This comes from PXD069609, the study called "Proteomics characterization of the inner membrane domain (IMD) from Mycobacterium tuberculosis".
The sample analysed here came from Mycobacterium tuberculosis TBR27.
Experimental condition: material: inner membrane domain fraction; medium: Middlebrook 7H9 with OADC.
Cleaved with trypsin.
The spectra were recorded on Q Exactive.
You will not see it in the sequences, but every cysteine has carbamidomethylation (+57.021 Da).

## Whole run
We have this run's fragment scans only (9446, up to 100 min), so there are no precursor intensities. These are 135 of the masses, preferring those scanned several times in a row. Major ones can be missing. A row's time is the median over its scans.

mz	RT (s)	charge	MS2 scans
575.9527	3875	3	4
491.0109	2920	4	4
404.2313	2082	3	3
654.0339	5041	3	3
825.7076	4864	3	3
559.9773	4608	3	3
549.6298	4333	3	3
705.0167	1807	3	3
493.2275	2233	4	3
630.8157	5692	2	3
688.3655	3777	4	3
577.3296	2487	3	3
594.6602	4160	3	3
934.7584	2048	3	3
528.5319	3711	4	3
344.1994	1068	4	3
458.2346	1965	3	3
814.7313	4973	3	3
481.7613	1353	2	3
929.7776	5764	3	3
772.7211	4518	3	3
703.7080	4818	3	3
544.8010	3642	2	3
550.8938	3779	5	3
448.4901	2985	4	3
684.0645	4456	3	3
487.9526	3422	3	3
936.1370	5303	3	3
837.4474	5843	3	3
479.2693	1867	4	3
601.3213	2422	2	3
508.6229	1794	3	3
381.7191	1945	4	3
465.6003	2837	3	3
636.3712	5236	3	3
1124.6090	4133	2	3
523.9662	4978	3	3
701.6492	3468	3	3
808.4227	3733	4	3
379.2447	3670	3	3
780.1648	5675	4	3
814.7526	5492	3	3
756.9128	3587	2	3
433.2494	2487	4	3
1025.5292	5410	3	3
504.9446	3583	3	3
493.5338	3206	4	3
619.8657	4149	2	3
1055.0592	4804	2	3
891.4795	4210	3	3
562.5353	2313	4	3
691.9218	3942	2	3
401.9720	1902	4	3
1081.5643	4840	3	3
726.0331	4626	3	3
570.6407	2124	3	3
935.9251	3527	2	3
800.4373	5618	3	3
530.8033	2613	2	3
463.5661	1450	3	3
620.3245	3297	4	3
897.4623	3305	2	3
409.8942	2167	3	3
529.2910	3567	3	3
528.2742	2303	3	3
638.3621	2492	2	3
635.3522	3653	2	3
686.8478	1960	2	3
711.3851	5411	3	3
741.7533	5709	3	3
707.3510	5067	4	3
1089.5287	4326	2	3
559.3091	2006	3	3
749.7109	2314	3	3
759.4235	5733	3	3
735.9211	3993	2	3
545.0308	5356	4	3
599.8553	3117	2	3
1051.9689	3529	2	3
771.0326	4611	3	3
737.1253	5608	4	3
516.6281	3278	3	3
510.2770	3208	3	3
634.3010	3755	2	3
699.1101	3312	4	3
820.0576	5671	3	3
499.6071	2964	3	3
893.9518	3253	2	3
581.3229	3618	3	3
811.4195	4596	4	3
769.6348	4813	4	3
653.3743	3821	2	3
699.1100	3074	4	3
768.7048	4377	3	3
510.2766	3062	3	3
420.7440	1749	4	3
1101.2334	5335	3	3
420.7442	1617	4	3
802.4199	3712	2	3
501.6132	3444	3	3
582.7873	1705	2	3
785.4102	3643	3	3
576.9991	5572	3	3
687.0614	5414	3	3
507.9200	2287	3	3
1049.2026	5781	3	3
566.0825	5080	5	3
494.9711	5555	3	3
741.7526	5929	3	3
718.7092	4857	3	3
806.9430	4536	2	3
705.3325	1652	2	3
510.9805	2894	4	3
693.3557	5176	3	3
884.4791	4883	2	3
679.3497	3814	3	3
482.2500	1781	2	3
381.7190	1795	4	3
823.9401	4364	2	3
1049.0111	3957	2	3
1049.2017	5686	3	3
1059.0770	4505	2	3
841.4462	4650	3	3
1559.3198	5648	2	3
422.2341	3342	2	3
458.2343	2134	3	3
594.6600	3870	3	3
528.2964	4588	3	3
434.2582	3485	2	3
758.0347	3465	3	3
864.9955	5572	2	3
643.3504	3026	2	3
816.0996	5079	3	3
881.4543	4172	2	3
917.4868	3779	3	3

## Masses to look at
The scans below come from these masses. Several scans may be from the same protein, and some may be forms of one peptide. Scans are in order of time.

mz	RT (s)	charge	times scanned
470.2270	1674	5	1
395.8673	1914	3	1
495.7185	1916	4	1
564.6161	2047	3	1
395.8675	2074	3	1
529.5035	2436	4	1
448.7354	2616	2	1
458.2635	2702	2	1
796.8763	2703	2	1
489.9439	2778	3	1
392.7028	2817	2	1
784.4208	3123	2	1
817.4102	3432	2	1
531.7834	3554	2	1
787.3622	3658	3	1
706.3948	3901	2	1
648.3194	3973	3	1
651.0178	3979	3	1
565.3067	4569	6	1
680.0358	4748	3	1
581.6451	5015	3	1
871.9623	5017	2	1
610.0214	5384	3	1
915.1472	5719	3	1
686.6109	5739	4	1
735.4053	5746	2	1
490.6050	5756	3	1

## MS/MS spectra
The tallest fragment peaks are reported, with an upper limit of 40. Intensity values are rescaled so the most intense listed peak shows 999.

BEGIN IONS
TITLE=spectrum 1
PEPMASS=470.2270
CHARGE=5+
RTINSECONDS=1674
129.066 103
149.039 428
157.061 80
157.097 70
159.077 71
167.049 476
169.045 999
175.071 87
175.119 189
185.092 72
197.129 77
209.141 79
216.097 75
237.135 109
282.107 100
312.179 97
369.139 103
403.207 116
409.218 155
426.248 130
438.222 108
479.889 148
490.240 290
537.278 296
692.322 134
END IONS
Top candidate: HVTAQLSSSPSDSASSLNEHHR
Estimated confidence: probable
Close rivals: none close
Peak assignments:
y1 175.119
a2 209.141
b2 237.135
y2 312.179
y6^2+ 403.207
b4 409.218
y8^2+ 490.240
b5 537.278
y5 692.322

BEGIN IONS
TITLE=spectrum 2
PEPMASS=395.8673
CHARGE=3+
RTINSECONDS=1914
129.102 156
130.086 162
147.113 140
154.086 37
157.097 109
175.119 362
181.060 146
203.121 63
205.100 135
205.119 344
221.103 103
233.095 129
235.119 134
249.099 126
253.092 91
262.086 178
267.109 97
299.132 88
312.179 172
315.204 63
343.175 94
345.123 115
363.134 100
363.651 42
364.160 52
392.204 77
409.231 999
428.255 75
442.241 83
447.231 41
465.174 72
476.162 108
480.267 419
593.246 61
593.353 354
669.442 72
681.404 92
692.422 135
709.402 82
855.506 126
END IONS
Top candidate: NM[+15.9949]TMVLAPHR
Estimated confidence: secure
Close rivals: none close
Peak assignments:
y1 175.119
internal-TM-CO 205.100
y3^2+ 205.119
internal-TM 233.095
internal-PH 235.119
b2 262.086
b3-CH4SO 299.132
y2 312.179
b3-H2O 345.123
b3 363.134
y3-NH3 392.204
y3 409.231
b4-H2O 476.162
y4 480.267
b5 593.246
y5 593.353
y6 692.422

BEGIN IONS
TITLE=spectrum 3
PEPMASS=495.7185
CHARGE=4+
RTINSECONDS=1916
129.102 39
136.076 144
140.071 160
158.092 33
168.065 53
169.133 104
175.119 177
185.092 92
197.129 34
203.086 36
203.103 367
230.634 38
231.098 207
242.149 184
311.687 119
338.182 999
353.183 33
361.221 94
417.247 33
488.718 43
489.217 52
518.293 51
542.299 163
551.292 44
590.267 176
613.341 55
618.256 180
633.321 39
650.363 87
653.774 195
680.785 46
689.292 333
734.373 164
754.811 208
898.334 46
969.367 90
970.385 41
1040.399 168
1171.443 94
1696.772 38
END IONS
Top candidate: TEGALMAASGDRDDHDYR
Estimated confidence: secure
Close rivals: none close
Peak assignments:
Imm-Y 136.076
y1-NH3 158.092
y1 175.119
internal-MA 203.086
a2 203.103
b2 231.098
internal-GAL 242.149
y2 338.182
y7^2+ 488.718
y7^2+ iso1 489.217
y4 590.267
y10^2+ 618.256
y11^2+ 653.774
y12-NH3^2+ 680.785
y12^2+ 689.292
y13^2+ 754.811
Another precursor seems to contribute: HGKVEVVTDTIER (3+), giving y3 417.247, y4 518.293, b5 551.292, y5 633.321, b6 650.363, y6 734.373

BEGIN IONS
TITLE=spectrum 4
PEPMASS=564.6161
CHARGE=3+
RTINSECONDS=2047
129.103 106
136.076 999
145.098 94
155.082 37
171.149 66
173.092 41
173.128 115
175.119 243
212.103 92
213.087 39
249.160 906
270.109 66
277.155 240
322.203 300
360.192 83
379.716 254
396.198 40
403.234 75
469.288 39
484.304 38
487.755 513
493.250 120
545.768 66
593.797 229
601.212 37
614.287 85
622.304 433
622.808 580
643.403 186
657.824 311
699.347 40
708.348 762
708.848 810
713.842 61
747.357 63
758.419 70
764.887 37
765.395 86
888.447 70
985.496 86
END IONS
Top candidate: YLTAGPDTDDAAAVRR
Estimated confidence: secure
Close rivals: none close
Peak assignments:
Imm-Y 136.076
internal-TA-CO 145.098
internal-GP 155.082
internal-TA 173.092
y1 175.119
internal-PD 213.087
a2 249.160
internal-GPD 270.109
b2 277.155
y6^2+ 322.203
b3-H2O 360.192
y7^2+ 379.716
y4-NH3 484.304
y9^2+ 487.755
y11^2+ 593.797
y12^2+ 622.304
y12^2+ iso1 622.808
y6 643.403
y13^2+ 657.824
y14-H2O^2+ 699.347
y14^2+ 708.348
y14^2+ iso1 708.848
y7 758.419
y15^2+ 764.887

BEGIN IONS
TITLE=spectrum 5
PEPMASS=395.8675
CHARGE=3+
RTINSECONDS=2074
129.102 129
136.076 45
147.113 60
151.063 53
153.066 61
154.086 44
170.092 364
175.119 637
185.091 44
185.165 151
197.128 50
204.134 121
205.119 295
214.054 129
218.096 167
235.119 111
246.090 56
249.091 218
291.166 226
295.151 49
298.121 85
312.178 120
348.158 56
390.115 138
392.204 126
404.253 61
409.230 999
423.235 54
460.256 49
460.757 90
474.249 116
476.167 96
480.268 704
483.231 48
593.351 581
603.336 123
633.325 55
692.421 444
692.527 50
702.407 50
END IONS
The same precursor as scan 2, but 3 min later. A modification may sit on another residue here, which would move the fragments between the two sites. Recurring here: that scan's y1, y2, y3, y3^2+, y4, y5 and y6.
Top candidate: NMTM[+15.9949]VLAPHR
Estimated confidence: probable
Close rivals: none close
Peak assignments:
y1 175.119
y3^2+ 205.119
a2 218.096
internal-PH 235.119
b2 246.090
internal-TM[+15.9949] 249.091
y2-NH3 295.151
y2 312.178
internal-TM[+15.9949]V 348.158
y3-NH3 392.204
y3 409.230
b4-H2O 476.167
y4 480.268
y5 593.351
y6 692.421

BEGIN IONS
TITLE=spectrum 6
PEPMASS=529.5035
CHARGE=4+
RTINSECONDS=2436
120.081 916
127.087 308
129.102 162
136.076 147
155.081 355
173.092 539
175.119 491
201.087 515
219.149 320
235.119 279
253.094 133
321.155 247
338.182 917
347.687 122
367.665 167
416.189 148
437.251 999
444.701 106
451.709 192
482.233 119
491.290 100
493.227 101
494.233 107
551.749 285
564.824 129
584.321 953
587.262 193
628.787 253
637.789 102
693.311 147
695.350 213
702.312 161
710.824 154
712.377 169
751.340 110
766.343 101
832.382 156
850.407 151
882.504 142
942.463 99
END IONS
Top candidate: AEAPHSSAVHDATEQFVYR
Estimated confidence: secure
Close rivals: none close
Peak assignments:
Imm-F 120.081
Imm-Y 136.076
a2 173.092
y1 175.119
b2 201.087
internal-PH 235.119
internal-HD 253.094
y2-NH3 321.155
y2 338.182
y3 437.251
b10^2+ 494.233
b11^2+ 551.749
y4 584.321
b12^2+ 587.262
b13-H2O^2+ 628.787
b13^2+ 637.789
b14-H2O^2+ 693.311
y5-NH3 695.350
b14^2+ 702.312
y5 712.377
b8 751.340
b15^2+ 766.343
b9 850.407
y7 942.463

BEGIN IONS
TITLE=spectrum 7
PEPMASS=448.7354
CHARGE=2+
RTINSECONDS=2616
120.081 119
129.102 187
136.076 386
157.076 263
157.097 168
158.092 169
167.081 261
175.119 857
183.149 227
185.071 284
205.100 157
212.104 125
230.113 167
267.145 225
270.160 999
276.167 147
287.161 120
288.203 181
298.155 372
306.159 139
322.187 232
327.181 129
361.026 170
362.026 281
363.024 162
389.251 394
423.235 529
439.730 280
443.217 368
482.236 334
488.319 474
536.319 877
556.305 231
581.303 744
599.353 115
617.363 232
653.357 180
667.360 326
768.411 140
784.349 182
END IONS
Top candidate: GATMIFTR
Estimated confidence: secure
Close rivals: none close
Peak assignments:
Imm-F 120.081
y1-NH3 158.092
y1 175.119
b3-H2O 212.104
b3 230.113
y2 276.167
y3 423.235
precursor-H2O^2+ 439.730
y4 536.319
y5 667.360
y6 768.411

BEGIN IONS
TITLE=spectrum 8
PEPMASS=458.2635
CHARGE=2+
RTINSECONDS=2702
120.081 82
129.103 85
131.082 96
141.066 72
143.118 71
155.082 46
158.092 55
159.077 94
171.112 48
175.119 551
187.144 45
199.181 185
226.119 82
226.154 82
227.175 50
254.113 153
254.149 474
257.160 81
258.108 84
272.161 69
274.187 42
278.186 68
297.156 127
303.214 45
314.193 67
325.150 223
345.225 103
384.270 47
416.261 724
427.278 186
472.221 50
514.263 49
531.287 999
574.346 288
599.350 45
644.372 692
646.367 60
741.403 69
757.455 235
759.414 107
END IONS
Top candidate: GTLLDAAVR
Estimated confidence: probable
Close rivals: SATAISIPR [outside chance]
More than one sequence is compatible with the scan.
Peak assignments (first sequence):
a2 131.082
b2-H2O 141.066
internal-AV-CO 143.118
y1-NH3 158.092
b2 159.077
internal-AV 171.112
y1 175.119
internal-LL-CO 199.181
internal-LL 227.175
b3-H2O 254.149
y2-NH3 257.160
internal-DAA 258.108
b3 272.161
y2 274.187
y3 345.225
y4 416.261
y5-NH3 514.263
y5 531.287
y6 644.372
y7 757.455

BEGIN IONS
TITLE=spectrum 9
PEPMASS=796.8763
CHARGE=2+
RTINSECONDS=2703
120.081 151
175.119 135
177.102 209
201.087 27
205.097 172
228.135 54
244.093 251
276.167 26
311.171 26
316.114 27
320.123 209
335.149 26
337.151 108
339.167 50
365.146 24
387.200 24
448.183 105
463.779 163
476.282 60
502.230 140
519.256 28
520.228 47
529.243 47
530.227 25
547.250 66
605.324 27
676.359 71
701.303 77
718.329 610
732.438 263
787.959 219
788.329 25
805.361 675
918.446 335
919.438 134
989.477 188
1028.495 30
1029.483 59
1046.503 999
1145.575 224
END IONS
Top candidate: GFDQVGALSPTGQCR
Estimated confidence: secure
Close rivals: none close
Peak assignments:
Imm-F 120.081
y1 175.119
a2 177.102
b2 205.097
internal-QV 228.135
internal-DQ 244.093
b3 320.123
y2 335.149
b4 448.183
a5 519.256
y4 520.228
b5-H2O 529.243
b5-NH3 530.227
b5 547.250
y6-NH3 701.303
y6 718.329
y7-NH3 788.329
y7 805.361
y8 918.446
y8 iso1 919.438
y9 989.477
y10-H2O 1028.495
y10-NH3 1029.483
y10 1046.503
y11 1145.575

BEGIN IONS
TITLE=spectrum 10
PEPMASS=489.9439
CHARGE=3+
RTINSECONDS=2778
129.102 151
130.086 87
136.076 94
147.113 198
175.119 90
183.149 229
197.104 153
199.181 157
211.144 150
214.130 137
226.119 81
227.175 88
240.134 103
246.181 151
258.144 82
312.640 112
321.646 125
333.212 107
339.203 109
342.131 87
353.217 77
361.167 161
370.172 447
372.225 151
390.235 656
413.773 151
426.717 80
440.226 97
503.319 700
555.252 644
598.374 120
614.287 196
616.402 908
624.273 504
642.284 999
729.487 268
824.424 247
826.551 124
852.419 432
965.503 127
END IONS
Top candidate: GRPEDSPLLIGSVK
Estimated confidence: secure
Close rivals: none close
Peak assignments:
y1-H2O 129.102
y1-NH3 130.086
y1 147.113
internal-PL-CO 183.149
b2-NH3 197.104
internal-LL-CO 199.181
internal-PL 211.144
b2 214.130
internal-LL 227.175
internal-IGS-H2O 240.134
y2 246.181
internal-IGS 258.144
b6-H2O^2+ 312.640
b6^2+ 321.646
y3 333.212
internal-PED 342.131
b7-H2O^2+ 361.167
b7^2+ 370.172
y4-H2O 372.225
y4 390.235
y8^2+ 413.773
b8^2+ 426.717
b4 440.226
y5 503.319
b5 555.252
a6 614.287
y6 616.402
b6-H2O 624.273
b6 642.284
y7 729.487
a8 824.424
b8 852.419
b9 965.503

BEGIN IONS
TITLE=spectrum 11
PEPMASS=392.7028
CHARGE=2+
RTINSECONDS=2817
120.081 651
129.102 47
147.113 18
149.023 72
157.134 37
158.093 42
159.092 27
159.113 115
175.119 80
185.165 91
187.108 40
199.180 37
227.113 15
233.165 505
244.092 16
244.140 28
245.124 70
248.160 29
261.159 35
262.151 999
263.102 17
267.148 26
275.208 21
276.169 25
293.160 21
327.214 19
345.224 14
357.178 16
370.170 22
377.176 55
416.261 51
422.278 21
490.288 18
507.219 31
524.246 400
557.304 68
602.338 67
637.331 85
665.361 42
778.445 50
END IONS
Top candidate: SSSPGPPR
Estimated confidence: uncertain
Close rivals: EPPPTSR isolated at M+1 [outside chance]
More than one sequence is compatible with the scan.
Peak assignments (first sequence):
y1-NH3 158.093
y1 175.119
b3-H2O 244.092
y5^2+ 262.151

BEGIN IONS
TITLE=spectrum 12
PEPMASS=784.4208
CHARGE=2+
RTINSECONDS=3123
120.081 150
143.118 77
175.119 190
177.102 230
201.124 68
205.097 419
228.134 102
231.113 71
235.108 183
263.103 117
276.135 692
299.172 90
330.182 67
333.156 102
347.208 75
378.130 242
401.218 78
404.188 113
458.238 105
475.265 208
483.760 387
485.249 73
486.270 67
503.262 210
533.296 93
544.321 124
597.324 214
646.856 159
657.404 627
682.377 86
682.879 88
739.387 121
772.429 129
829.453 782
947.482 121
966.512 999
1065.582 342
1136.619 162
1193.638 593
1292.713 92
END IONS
Top candidate: GFAVGAVHGDLGQLAR
Estimated confidence: secure
Close rivals: none close
Peak assignments:
Imm-F 120.081
y1 175.119
a2 177.102
b2 205.097
internal-AVG 228.134
b3 276.135
internal-LGQ 299.172
a6 475.265
y9^2+ 483.760
b6-H2O 485.249
b6 503.262
y10^2+ 533.296
y5 544.321
y12^2+ 597.324
y13^2+ 646.856
y6 657.404
y14^2+ 682.377
y14^2+ iso1 682.879
b8 739.387
y7 772.429
y8 829.453
y9 966.512
y10 1065.582
y11 1136.619
y12 1193.638
y13 1292.713

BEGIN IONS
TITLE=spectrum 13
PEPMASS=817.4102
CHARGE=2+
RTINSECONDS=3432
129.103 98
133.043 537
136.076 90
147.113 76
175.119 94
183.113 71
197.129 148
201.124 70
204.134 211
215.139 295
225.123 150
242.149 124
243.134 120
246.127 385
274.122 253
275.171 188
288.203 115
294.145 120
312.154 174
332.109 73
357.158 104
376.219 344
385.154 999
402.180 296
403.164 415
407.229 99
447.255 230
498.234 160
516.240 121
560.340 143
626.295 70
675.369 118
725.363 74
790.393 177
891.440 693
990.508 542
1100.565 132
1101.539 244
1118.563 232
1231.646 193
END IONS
Top candidate: ELCLQVTDDLATAGK
Estimated confidence: secure
Close rivals: none close
Peak assignments:
y1-H2O 129.103
Imm-C(cam) 133.043
y1 147.113
internal-VT-H2O 183.113
internal-VT 201.124
y2 204.134
a2 215.139
b2-H2O 225.123
internal-LQ 242.149
b2 243.134
internal-LC-CO 246.127
internal-LC 274.122
y3 275.171
internal-TDD 332.109
y4 376.219
b3-H2O 385.154
internal-CLQ 402.180
b3 403.164
y5 447.255
b4-H2O 498.234
y6 560.340
b5-H2O 626.295
y7 675.369
b6-H2O 725.363
y8 790.393
y9 891.440
y10 990.508
y11-H2O 1100.565
y11-NH3 1101.539
y11 1118.563
y12 1231.646

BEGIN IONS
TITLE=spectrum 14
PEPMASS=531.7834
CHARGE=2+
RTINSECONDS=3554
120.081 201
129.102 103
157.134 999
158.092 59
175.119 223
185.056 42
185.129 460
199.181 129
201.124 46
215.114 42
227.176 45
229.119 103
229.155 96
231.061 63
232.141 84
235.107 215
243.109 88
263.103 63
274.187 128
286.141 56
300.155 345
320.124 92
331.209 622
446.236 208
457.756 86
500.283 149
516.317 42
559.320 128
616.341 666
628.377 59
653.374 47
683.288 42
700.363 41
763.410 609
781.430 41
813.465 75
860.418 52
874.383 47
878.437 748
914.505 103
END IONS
Top candidate: ALDFGLDVGR
Estimated confidence: secure
Close rivals: none close
Peak assignments:
Imm-F 120.081
a2 157.134
y1-NH3 158.092
y1 175.119
b2 185.129
internal-LD-CO 201.124
y2-NH3 215.114
internal-LD 229.119
y2 232.141
internal-DF-CO 235.107
internal-DF 263.103
internal-GLD 286.141
b3 300.155
internal-DFG 320.124
y3 331.209
y4 446.236
y5 559.320
y6 616.341
y7 763.410
y8 878.437

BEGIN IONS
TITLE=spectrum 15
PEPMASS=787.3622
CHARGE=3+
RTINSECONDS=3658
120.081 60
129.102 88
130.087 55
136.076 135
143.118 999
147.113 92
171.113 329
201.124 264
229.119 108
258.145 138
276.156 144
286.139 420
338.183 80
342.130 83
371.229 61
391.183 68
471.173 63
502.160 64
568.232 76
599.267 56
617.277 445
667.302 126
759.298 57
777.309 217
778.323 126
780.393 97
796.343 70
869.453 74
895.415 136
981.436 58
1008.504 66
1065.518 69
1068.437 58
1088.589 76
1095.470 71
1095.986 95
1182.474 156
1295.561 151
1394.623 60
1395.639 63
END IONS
Top candidate: GIDIDDVTHVINYQCPEDEK
Estimated confidence: secure
Close rivals: none close
Peak assignments:
y1-H2O 129.102
y1-NH3 130.087
Imm-Y 136.076
a2 143.118
y1 147.113
b2 171.113
internal-VT 201.124
internal-ID 229.119
a3 258.145
y2 276.156
b3 286.139
internal-VTH 338.183
internal-PED 342.130
y3 391.183
internal-PEDE 471.173
internal-CPED 502.160
y5-H2O 599.267
y5 617.277
y6-H2O 759.298
y6 777.309
y6 iso1 778.323
y16^2+ 981.436
b10 1065.518
y8 1068.437
y9 1182.474
y10 1295.561
y11 1394.623
y11 iso1 1395.639

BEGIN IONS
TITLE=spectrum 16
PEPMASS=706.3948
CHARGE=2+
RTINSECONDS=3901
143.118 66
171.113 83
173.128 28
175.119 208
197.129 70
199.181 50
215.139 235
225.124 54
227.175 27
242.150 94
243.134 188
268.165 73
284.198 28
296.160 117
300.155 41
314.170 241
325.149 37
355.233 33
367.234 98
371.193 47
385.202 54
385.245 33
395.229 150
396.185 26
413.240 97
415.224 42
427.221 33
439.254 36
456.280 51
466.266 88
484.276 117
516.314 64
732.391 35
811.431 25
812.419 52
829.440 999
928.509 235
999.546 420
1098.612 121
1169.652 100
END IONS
Top candidate: ELAVAVPSELLDR
Estimated confidence: secure
Close rivals: none close
Peak assignments:
internal-AV-CO 143.118
internal-AV 171.113
y1 175.119
internal-VP 197.129
internal-LL-CO 199.181
a2 215.139
b2-H2O 225.124
internal-LL 227.175
internal-AVA 242.150
b2 243.134
internal-AVP 268.165
internal-LAV 284.198
b3-H2O 296.160
b3 314.170
internal-LAVA 355.233
internal-VAVP 367.234
a4 385.245
b4-H2O 395.229
b4 413.240
y7^2+ 415.224
internal-PSEL 427.221
a5 456.280
b5-H2O 466.266
b5 484.276
y4 516.314
y6 732.391
y7-H2O 811.431
y7-NH3 812.419
y7 829.440
y8 928.509
y9 999.546
y10 1098.612
y11 1169.652

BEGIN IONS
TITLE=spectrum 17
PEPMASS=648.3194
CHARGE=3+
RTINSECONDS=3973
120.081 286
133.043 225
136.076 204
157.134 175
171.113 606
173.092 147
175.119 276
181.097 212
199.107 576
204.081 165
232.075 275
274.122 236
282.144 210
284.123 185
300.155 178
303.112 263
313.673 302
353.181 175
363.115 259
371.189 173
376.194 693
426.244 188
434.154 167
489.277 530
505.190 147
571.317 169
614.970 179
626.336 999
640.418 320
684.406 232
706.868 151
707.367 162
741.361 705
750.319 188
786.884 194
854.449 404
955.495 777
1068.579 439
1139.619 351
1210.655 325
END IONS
Top candidate: TPTACAMAALTLDHLSGGR
Estimated confidence: secure
Close rivals: none close
Peak assignments:
Imm-C(cam) 133.043
a2 171.113
internal-TA 173.092
y1 175.119
b2-H2O 181.097
b2 199.107
internal-AC-CO 204.081
internal-AC 232.075
internal-AMA 274.122
b3-H2O 282.144
b3 300.155
internal-ACA 303.112
y6^2+ 313.673
b4-H2O 353.181
internal-CAM 363.115
b4 371.189
y4 376.194
internal-ACAM 434.154
y5 489.277
y6 626.336
y14^2+ 706.868
y14^2+ iso1 707.367
y7 741.361
y15^2+ 786.884
y8 854.449
y9 955.495
y10 1068.579
y11 1139.619
y12 1210.655

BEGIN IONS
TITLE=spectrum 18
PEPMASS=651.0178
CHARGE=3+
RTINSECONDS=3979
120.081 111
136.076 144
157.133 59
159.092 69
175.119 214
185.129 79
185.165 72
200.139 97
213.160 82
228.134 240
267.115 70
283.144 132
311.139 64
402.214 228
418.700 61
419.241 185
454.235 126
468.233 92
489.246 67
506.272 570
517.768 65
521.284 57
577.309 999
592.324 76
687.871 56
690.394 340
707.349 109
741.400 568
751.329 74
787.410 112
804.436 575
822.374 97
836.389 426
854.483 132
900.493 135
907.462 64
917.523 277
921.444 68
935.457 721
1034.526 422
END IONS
Top candidate: LAAQHADEVVLNLASPFR
Estimated confidence: secure
Close rivals: none close
Peak assignments:
Imm-F 120.081
a2 157.133
y1 175.119
b2 185.129
internal-VL-CO 185.165
internal-LN-CO 200.139
internal-VL 213.160
internal-LN 228.134
y3-NH3 402.214
b8^2+ 418.700
y3 419.241
b9^2+ 468.233
y4-NH3 489.246
y4 506.272
b10^2+ 517.768
b5 521.284
y5 577.309
b6 592.324
b13^2+ 687.871
y6 690.394
b7 707.349
y7-NH3 787.410
y7 804.436
b8 836.389
y8-NH3 900.493
a9 907.462
y8 917.523
b9 935.457
b10 1034.526

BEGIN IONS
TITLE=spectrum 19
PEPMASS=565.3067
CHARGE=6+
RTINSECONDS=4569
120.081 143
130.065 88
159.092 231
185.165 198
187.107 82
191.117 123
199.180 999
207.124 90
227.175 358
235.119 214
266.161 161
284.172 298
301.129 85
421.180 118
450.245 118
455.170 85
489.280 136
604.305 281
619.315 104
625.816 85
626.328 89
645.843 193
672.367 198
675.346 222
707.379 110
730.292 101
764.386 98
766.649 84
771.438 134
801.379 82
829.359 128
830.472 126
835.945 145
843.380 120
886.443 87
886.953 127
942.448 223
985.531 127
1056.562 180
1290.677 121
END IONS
Top candidate: LLVDMAHFAGLVAAGLHPSPVPHADVVSTTVHK
Estimated confidence: probable
Close rivals: none close
Peak assignments:
Imm-F 120.081
internal-VS 187.107
a2 199.180
internal-HP-CO 207.124
b2 227.175
internal-HP 235.119
y2-H2O 266.161
y2 284.172
internal-PHAD 421.180
internal-DMAH 455.170
internal-PHADVV 619.315
y12^2+ 645.843
y6 672.367
y21^3+ 707.379
y7 771.438
y16^2+ 835.945
y9 985.531
y10 1056.562
y12 1290.677

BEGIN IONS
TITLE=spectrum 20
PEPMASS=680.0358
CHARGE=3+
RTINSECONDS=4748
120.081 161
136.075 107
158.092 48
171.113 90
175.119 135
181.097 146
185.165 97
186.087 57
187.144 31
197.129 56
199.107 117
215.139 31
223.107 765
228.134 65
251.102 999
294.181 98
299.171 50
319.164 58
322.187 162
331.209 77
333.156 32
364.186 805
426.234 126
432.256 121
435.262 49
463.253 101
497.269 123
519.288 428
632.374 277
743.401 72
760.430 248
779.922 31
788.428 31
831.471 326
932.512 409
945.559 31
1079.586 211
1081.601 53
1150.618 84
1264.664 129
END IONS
Top candidate: SYLVPTINAFTAQLSTGVR
Estimated confidence: secure
Close rivals: none close
Peak assignments:
Imm-F 120.081
Imm-Y 136.075
y1-NH3 158.092
internal-PT-CO 171.113
y1 175.119
internal-PT-H2O 181.097
internal-NA 186.087
internal-TI-CO 187.144
internal-VP 197.129
internal-PT 199.107
internal-TI 215.139
a2 223.107
internal-IN 228.134
b2 251.102
internal-INA 299.171
y3 331.209
internal-NAF 333.156
b3 364.186
internal-PTIN 426.234
y4 432.256
a4 435.262
b4 463.253
internal-PTINA 497.269
y5 519.288
y6 632.374
y7-NH3 743.401
y7 760.430
y15^2+ 788.428
y8 831.471
y9 932.512
y10 1079.586
y11 1150.618
y12 1264.664

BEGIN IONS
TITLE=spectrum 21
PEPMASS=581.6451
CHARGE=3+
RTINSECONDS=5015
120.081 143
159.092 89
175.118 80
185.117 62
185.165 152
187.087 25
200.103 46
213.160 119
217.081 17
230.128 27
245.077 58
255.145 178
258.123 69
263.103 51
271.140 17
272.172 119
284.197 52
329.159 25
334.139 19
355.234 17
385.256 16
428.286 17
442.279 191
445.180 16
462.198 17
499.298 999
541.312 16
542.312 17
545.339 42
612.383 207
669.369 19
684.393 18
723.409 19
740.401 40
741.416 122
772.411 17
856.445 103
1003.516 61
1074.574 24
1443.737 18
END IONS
Top candidate: LVAWAQAFDELGGLPR
Estimated confidence: secure
Close rivals: none close
Peak assignments:
Imm-F 120.081
Imm-W 159.092
y1 175.118
a2 185.165
internal-AQ 200.103
b2 213.160
internal-DE-CO 217.081
internal-AW-CO 230.128
internal-DE 245.077
y2-NH3 255.145
internal-AW 258.123
internal-FD 263.103
internal-AQA 271.140
y2 272.172
b3 284.197
internal-AWA 329.159
internal-AFD 334.139
y3 385.256
y4 442.279
internal-QAFD 462.198
y5 499.298
b5 541.312
y6 612.383
b6 669.369
b7 740.401
y7 741.416
y8 856.445
y9 1003.516
y10 1074.574

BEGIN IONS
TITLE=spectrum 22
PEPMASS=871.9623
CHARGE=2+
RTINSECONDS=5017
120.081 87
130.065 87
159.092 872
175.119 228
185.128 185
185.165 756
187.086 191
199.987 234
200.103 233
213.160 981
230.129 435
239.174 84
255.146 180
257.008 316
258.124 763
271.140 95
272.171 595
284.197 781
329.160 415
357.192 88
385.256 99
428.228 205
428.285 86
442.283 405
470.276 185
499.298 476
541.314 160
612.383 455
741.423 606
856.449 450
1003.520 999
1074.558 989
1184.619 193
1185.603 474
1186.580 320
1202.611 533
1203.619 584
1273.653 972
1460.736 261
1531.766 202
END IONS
The same neutral mass as scan 21, in a different charge state and at about the same time. The peaks in common include that scan's y2, y3, y5, y6, y7, y8, y9 and y10.
Top candidate: LVAWAQAFDELGGLPR
Estimated confidence: secure
Close rivals: none close
Peak assignments:
Imm-F 120.081
Imm-W 159.092
y1 175.119
a2 185.165
internal-AQ 200.103
b2 213.160
internal-AW-CO 230.129
y2-NH3 255.146
internal-AW 258.124
internal-AQA 271.140
y2 272.171
b3 284.197
internal-AWA 329.160
internal-VAW 357.192
y3 385.256
internal-VAWA 428.228
a4 442.283
b4 470.276
y5 499.298
b5 541.314
y6 612.383
y7 741.423
y8 856.449
y9 1003.520
y10 1074.558
y11 1202.611
y11 iso1 1203.619
y12 1273.653

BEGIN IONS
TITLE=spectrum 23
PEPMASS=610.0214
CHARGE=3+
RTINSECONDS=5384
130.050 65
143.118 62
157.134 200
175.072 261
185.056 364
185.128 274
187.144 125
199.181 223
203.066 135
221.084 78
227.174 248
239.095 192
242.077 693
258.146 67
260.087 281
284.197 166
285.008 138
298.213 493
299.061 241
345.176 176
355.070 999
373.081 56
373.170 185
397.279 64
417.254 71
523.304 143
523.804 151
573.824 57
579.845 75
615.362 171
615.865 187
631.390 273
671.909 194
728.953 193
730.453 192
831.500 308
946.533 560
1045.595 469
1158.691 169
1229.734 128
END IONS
Top candidate: DSGLLLAIVDTVTLNRK
Estimated confidence: secure
Close rivals: none close
Peak assignments:
internal-LA-CO 157.134
a2 175.072
b2-H2O 185.056
internal-LA 185.128
internal-LL-CO 199.181
b2 203.066
internal-LL 227.174
b3-H2O 242.077
internal-SGL 258.146
b3 260.087
internal-GLL 284.197
internal-LLA 298.213
a4 345.176
b4 373.170
internal-GLLL 397.279
y3 417.254
y9^2+ 523.304
y9^2+ iso1 523.804
y10^2+ 579.845
y11^2+ 615.362
y11^2+ iso1 615.865
y5 631.390
y12^2+ 671.909
y6 730.453
y7 831.500
y8 946.533
y9 1045.595
y10 1158.691
y11 1229.734

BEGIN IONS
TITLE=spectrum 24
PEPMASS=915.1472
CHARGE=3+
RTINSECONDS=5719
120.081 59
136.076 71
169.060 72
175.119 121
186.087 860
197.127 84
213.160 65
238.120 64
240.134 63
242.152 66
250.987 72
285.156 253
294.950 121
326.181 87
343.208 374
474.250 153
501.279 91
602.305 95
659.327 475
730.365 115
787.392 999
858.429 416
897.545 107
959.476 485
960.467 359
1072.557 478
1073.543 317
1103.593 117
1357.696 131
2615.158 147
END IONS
Top candidate: ANVPASLVEYVIMGQVLTAGAGQMPAR
Estimated confidence: probable
Close rivals: none close
Peak assignments:
Imm-Y 136.076
b2-NH3 169.060
y1 175.119
b2 186.087
internal-VP 197.127
internal-LV 213.160
b3 285.156
y3-NH3 326.181
y3 343.208
y4 474.250
y5 602.305
y6 659.327
y7 730.365
y8 787.392
y9 858.429
y10 959.476
y10 iso1 960.467
y11 1072.557
y11 iso1 1073.543

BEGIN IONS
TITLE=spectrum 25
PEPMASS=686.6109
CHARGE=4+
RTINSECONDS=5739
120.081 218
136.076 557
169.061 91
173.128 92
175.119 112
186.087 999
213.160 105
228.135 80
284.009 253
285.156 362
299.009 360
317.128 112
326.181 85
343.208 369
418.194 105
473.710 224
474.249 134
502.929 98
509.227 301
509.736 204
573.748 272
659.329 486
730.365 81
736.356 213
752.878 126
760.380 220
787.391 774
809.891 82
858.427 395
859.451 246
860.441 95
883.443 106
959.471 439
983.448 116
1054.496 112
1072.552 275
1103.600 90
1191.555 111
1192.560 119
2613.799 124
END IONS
Same neutral mass as scan 24, at another charge and at about the same time. The peaks in common include scan 24's y3, y4, y6, y7, y8, y9, y10 and y11.
Top candidate: ANVPASLVEYVIMGQVLTAGAGQMPAR
Estimated confidence: probable
Close rivals: none close
Peak assignments:
Imm-Y 136.076
b2-NH3 169.061
y1 175.119
b2 186.087
internal-LV 213.160
internal-QV 228.135
b3 285.156
internal-MGQ 317.128
y3-NH3 326.181
y3 343.208
y4 474.249
y6 659.329
y7 730.365
y8 787.391
y9 858.427
y10 959.471
y11 1072.552

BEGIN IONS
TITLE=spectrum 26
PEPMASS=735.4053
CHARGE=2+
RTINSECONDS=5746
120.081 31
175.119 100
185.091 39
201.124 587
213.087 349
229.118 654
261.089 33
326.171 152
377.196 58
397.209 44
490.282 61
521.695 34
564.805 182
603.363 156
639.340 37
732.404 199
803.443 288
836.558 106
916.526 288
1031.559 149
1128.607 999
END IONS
Top candidate: DLIPDLAELLAMR
Estimated confidence: secure
Close rivals: none close
Peak assignments:
y1 175.119
internal-PD-CO 185.091
a2 201.124
internal-PD 213.087
b2 229.118
internal-IPD 326.171
y3 377.196
internal-PDLA 397.209
y4 490.282
y10^2+ 564.805
y5 603.363
internal-PDLAEL 639.340
y6 732.404
y7 803.443
y8 916.526
y9 1031.559
y10 1128.607

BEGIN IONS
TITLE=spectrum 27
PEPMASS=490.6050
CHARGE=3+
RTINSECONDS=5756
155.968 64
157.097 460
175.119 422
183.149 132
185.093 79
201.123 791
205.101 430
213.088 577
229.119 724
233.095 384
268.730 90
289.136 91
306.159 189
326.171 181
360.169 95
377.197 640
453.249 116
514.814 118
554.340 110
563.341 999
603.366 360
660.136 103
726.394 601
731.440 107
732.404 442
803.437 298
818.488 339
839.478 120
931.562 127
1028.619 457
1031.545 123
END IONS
The same neutral mass as scan 26, at another charge and at about the same time. Recurring here: scan 26's b2, y1, y3, y5, y6, y7 and y9.
Top candidate: DLIPDLAELLAMR
Estimated confidence: secure
Close rivals: none close
Peak assignments:
y1 175.119
internal-PD-CO 185.093
a2 201.123
internal-PD 213.088
b2 229.119
y2-NH3 289.136
y2 306.159
internal-IPD 326.171
y3-NH3 360.169
y3 377.197
y5 603.366
y6 732.404
y7 803.437
y9 1031.545

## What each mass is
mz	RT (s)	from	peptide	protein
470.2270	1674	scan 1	HVTAQLSSSPSDSASSLNEHHR	ppsA
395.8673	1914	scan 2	NM[+15.9949]TMVLAPHR	infC
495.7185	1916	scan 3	TEGALMAASGDRDDHDYR	Conserved membrane protein of uncharacterized function (A0A654TBS8)
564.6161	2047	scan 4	YLTAGPDTDDAAAVRR	cshA
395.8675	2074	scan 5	NMTM[+15.9949]VLAPHR	infC
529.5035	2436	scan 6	AEAPHSSAVHDATEQFVYR	cshA
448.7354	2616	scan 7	GATMIFTR	cshA
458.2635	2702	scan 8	GTLLDAAVR	-
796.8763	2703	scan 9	GFDQVGALSPTGQCR	ppsA
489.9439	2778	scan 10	GRPEDSPLLIGSVK	ppsA
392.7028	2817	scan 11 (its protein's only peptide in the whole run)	SSSPGPPR (uncertain)	Uncharacterized protein (A0A655AH01), if the peptide is right (rests on one peptide)
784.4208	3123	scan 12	GFAVGAVHGDLGQLAR	cshA
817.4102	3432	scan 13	ELCLQVTDDLATAGK	cshA
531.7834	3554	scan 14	ALDFGLDVGR	ppsA
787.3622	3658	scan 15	GIDIDDVTHVINYQCPEDEK	cshA
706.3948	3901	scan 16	ELAVAVPSELLDR	Oxidoreductase (A0AAQ2U750)
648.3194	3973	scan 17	TPTACAMAALTLDHLSGGR	Rv3520c
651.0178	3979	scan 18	LAAQHADEVVLNLASPFR	Oxidoreductase (A0AAQ2U750)
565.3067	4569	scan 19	LLVDMAHFAGLVAAGLHPSPVPHADVVSTTVHK	glyA1
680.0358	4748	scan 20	SYLVPTINAFTAQLSTGVR	Rv2743c
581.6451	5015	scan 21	LVAWAQAFDELGGLPR	Rv2743c
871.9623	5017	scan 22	LVAWAQAFDELGGLPR	Rv2743c
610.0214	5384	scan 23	DSGLLLAIVDTVTLNRK	Conserved membrane protein of uncharacterized function (A0A654TBS8)
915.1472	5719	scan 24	ANVPASLVEYVIMGQVLTAGAGQMPAR	fadA4
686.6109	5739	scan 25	ANVPASLVEYVIMGQVLTAGAGQMPAR	fadA4
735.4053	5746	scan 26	DLIPDLAELLAMR	ppsA
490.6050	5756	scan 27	DLIPDLAELLAMR	ppsA

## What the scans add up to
- Scans 1, 9, 10, 14, 26 and 27: 5 peptides of Phenolphthiocerol/phthiocerol polyketide synthase subunit A (ppsA, P9WQE7). These scans cover residues 311-325, 430-443, 1100-1121, 1133-1145 and 1260-1269 of its 1876 residues.
- Scans 3 and 23: 2 peptides of Conserved membrane protein of uncharacterized function (ERS007681_03043, A0A654TBS8). These scans cover residues 107-123 and 350-367 of its 461 residues.
- Scans 4, 6, 7, 12, 13 and 15: 6 peptides of RNA helicase (cshA, A0A045H8B3). These scans cover residues 95-125, 233-251, 271-278, 294-309 and 333-352 of its 527 residues.
- Scans 16 and 18: 2 peptides of Oxidoreductase (DKC2_3284, A0AAQ2U750). These scans cover residues 168-185 and 262-274 of its 334 residues.
- Scans 20, 21 and 22: 2 peptides of Putative envelope-preserving system protein Rv2743c (Rv2743c, I6YA50). These scans cover residues 196-214 and 254-269 of its 270 residues.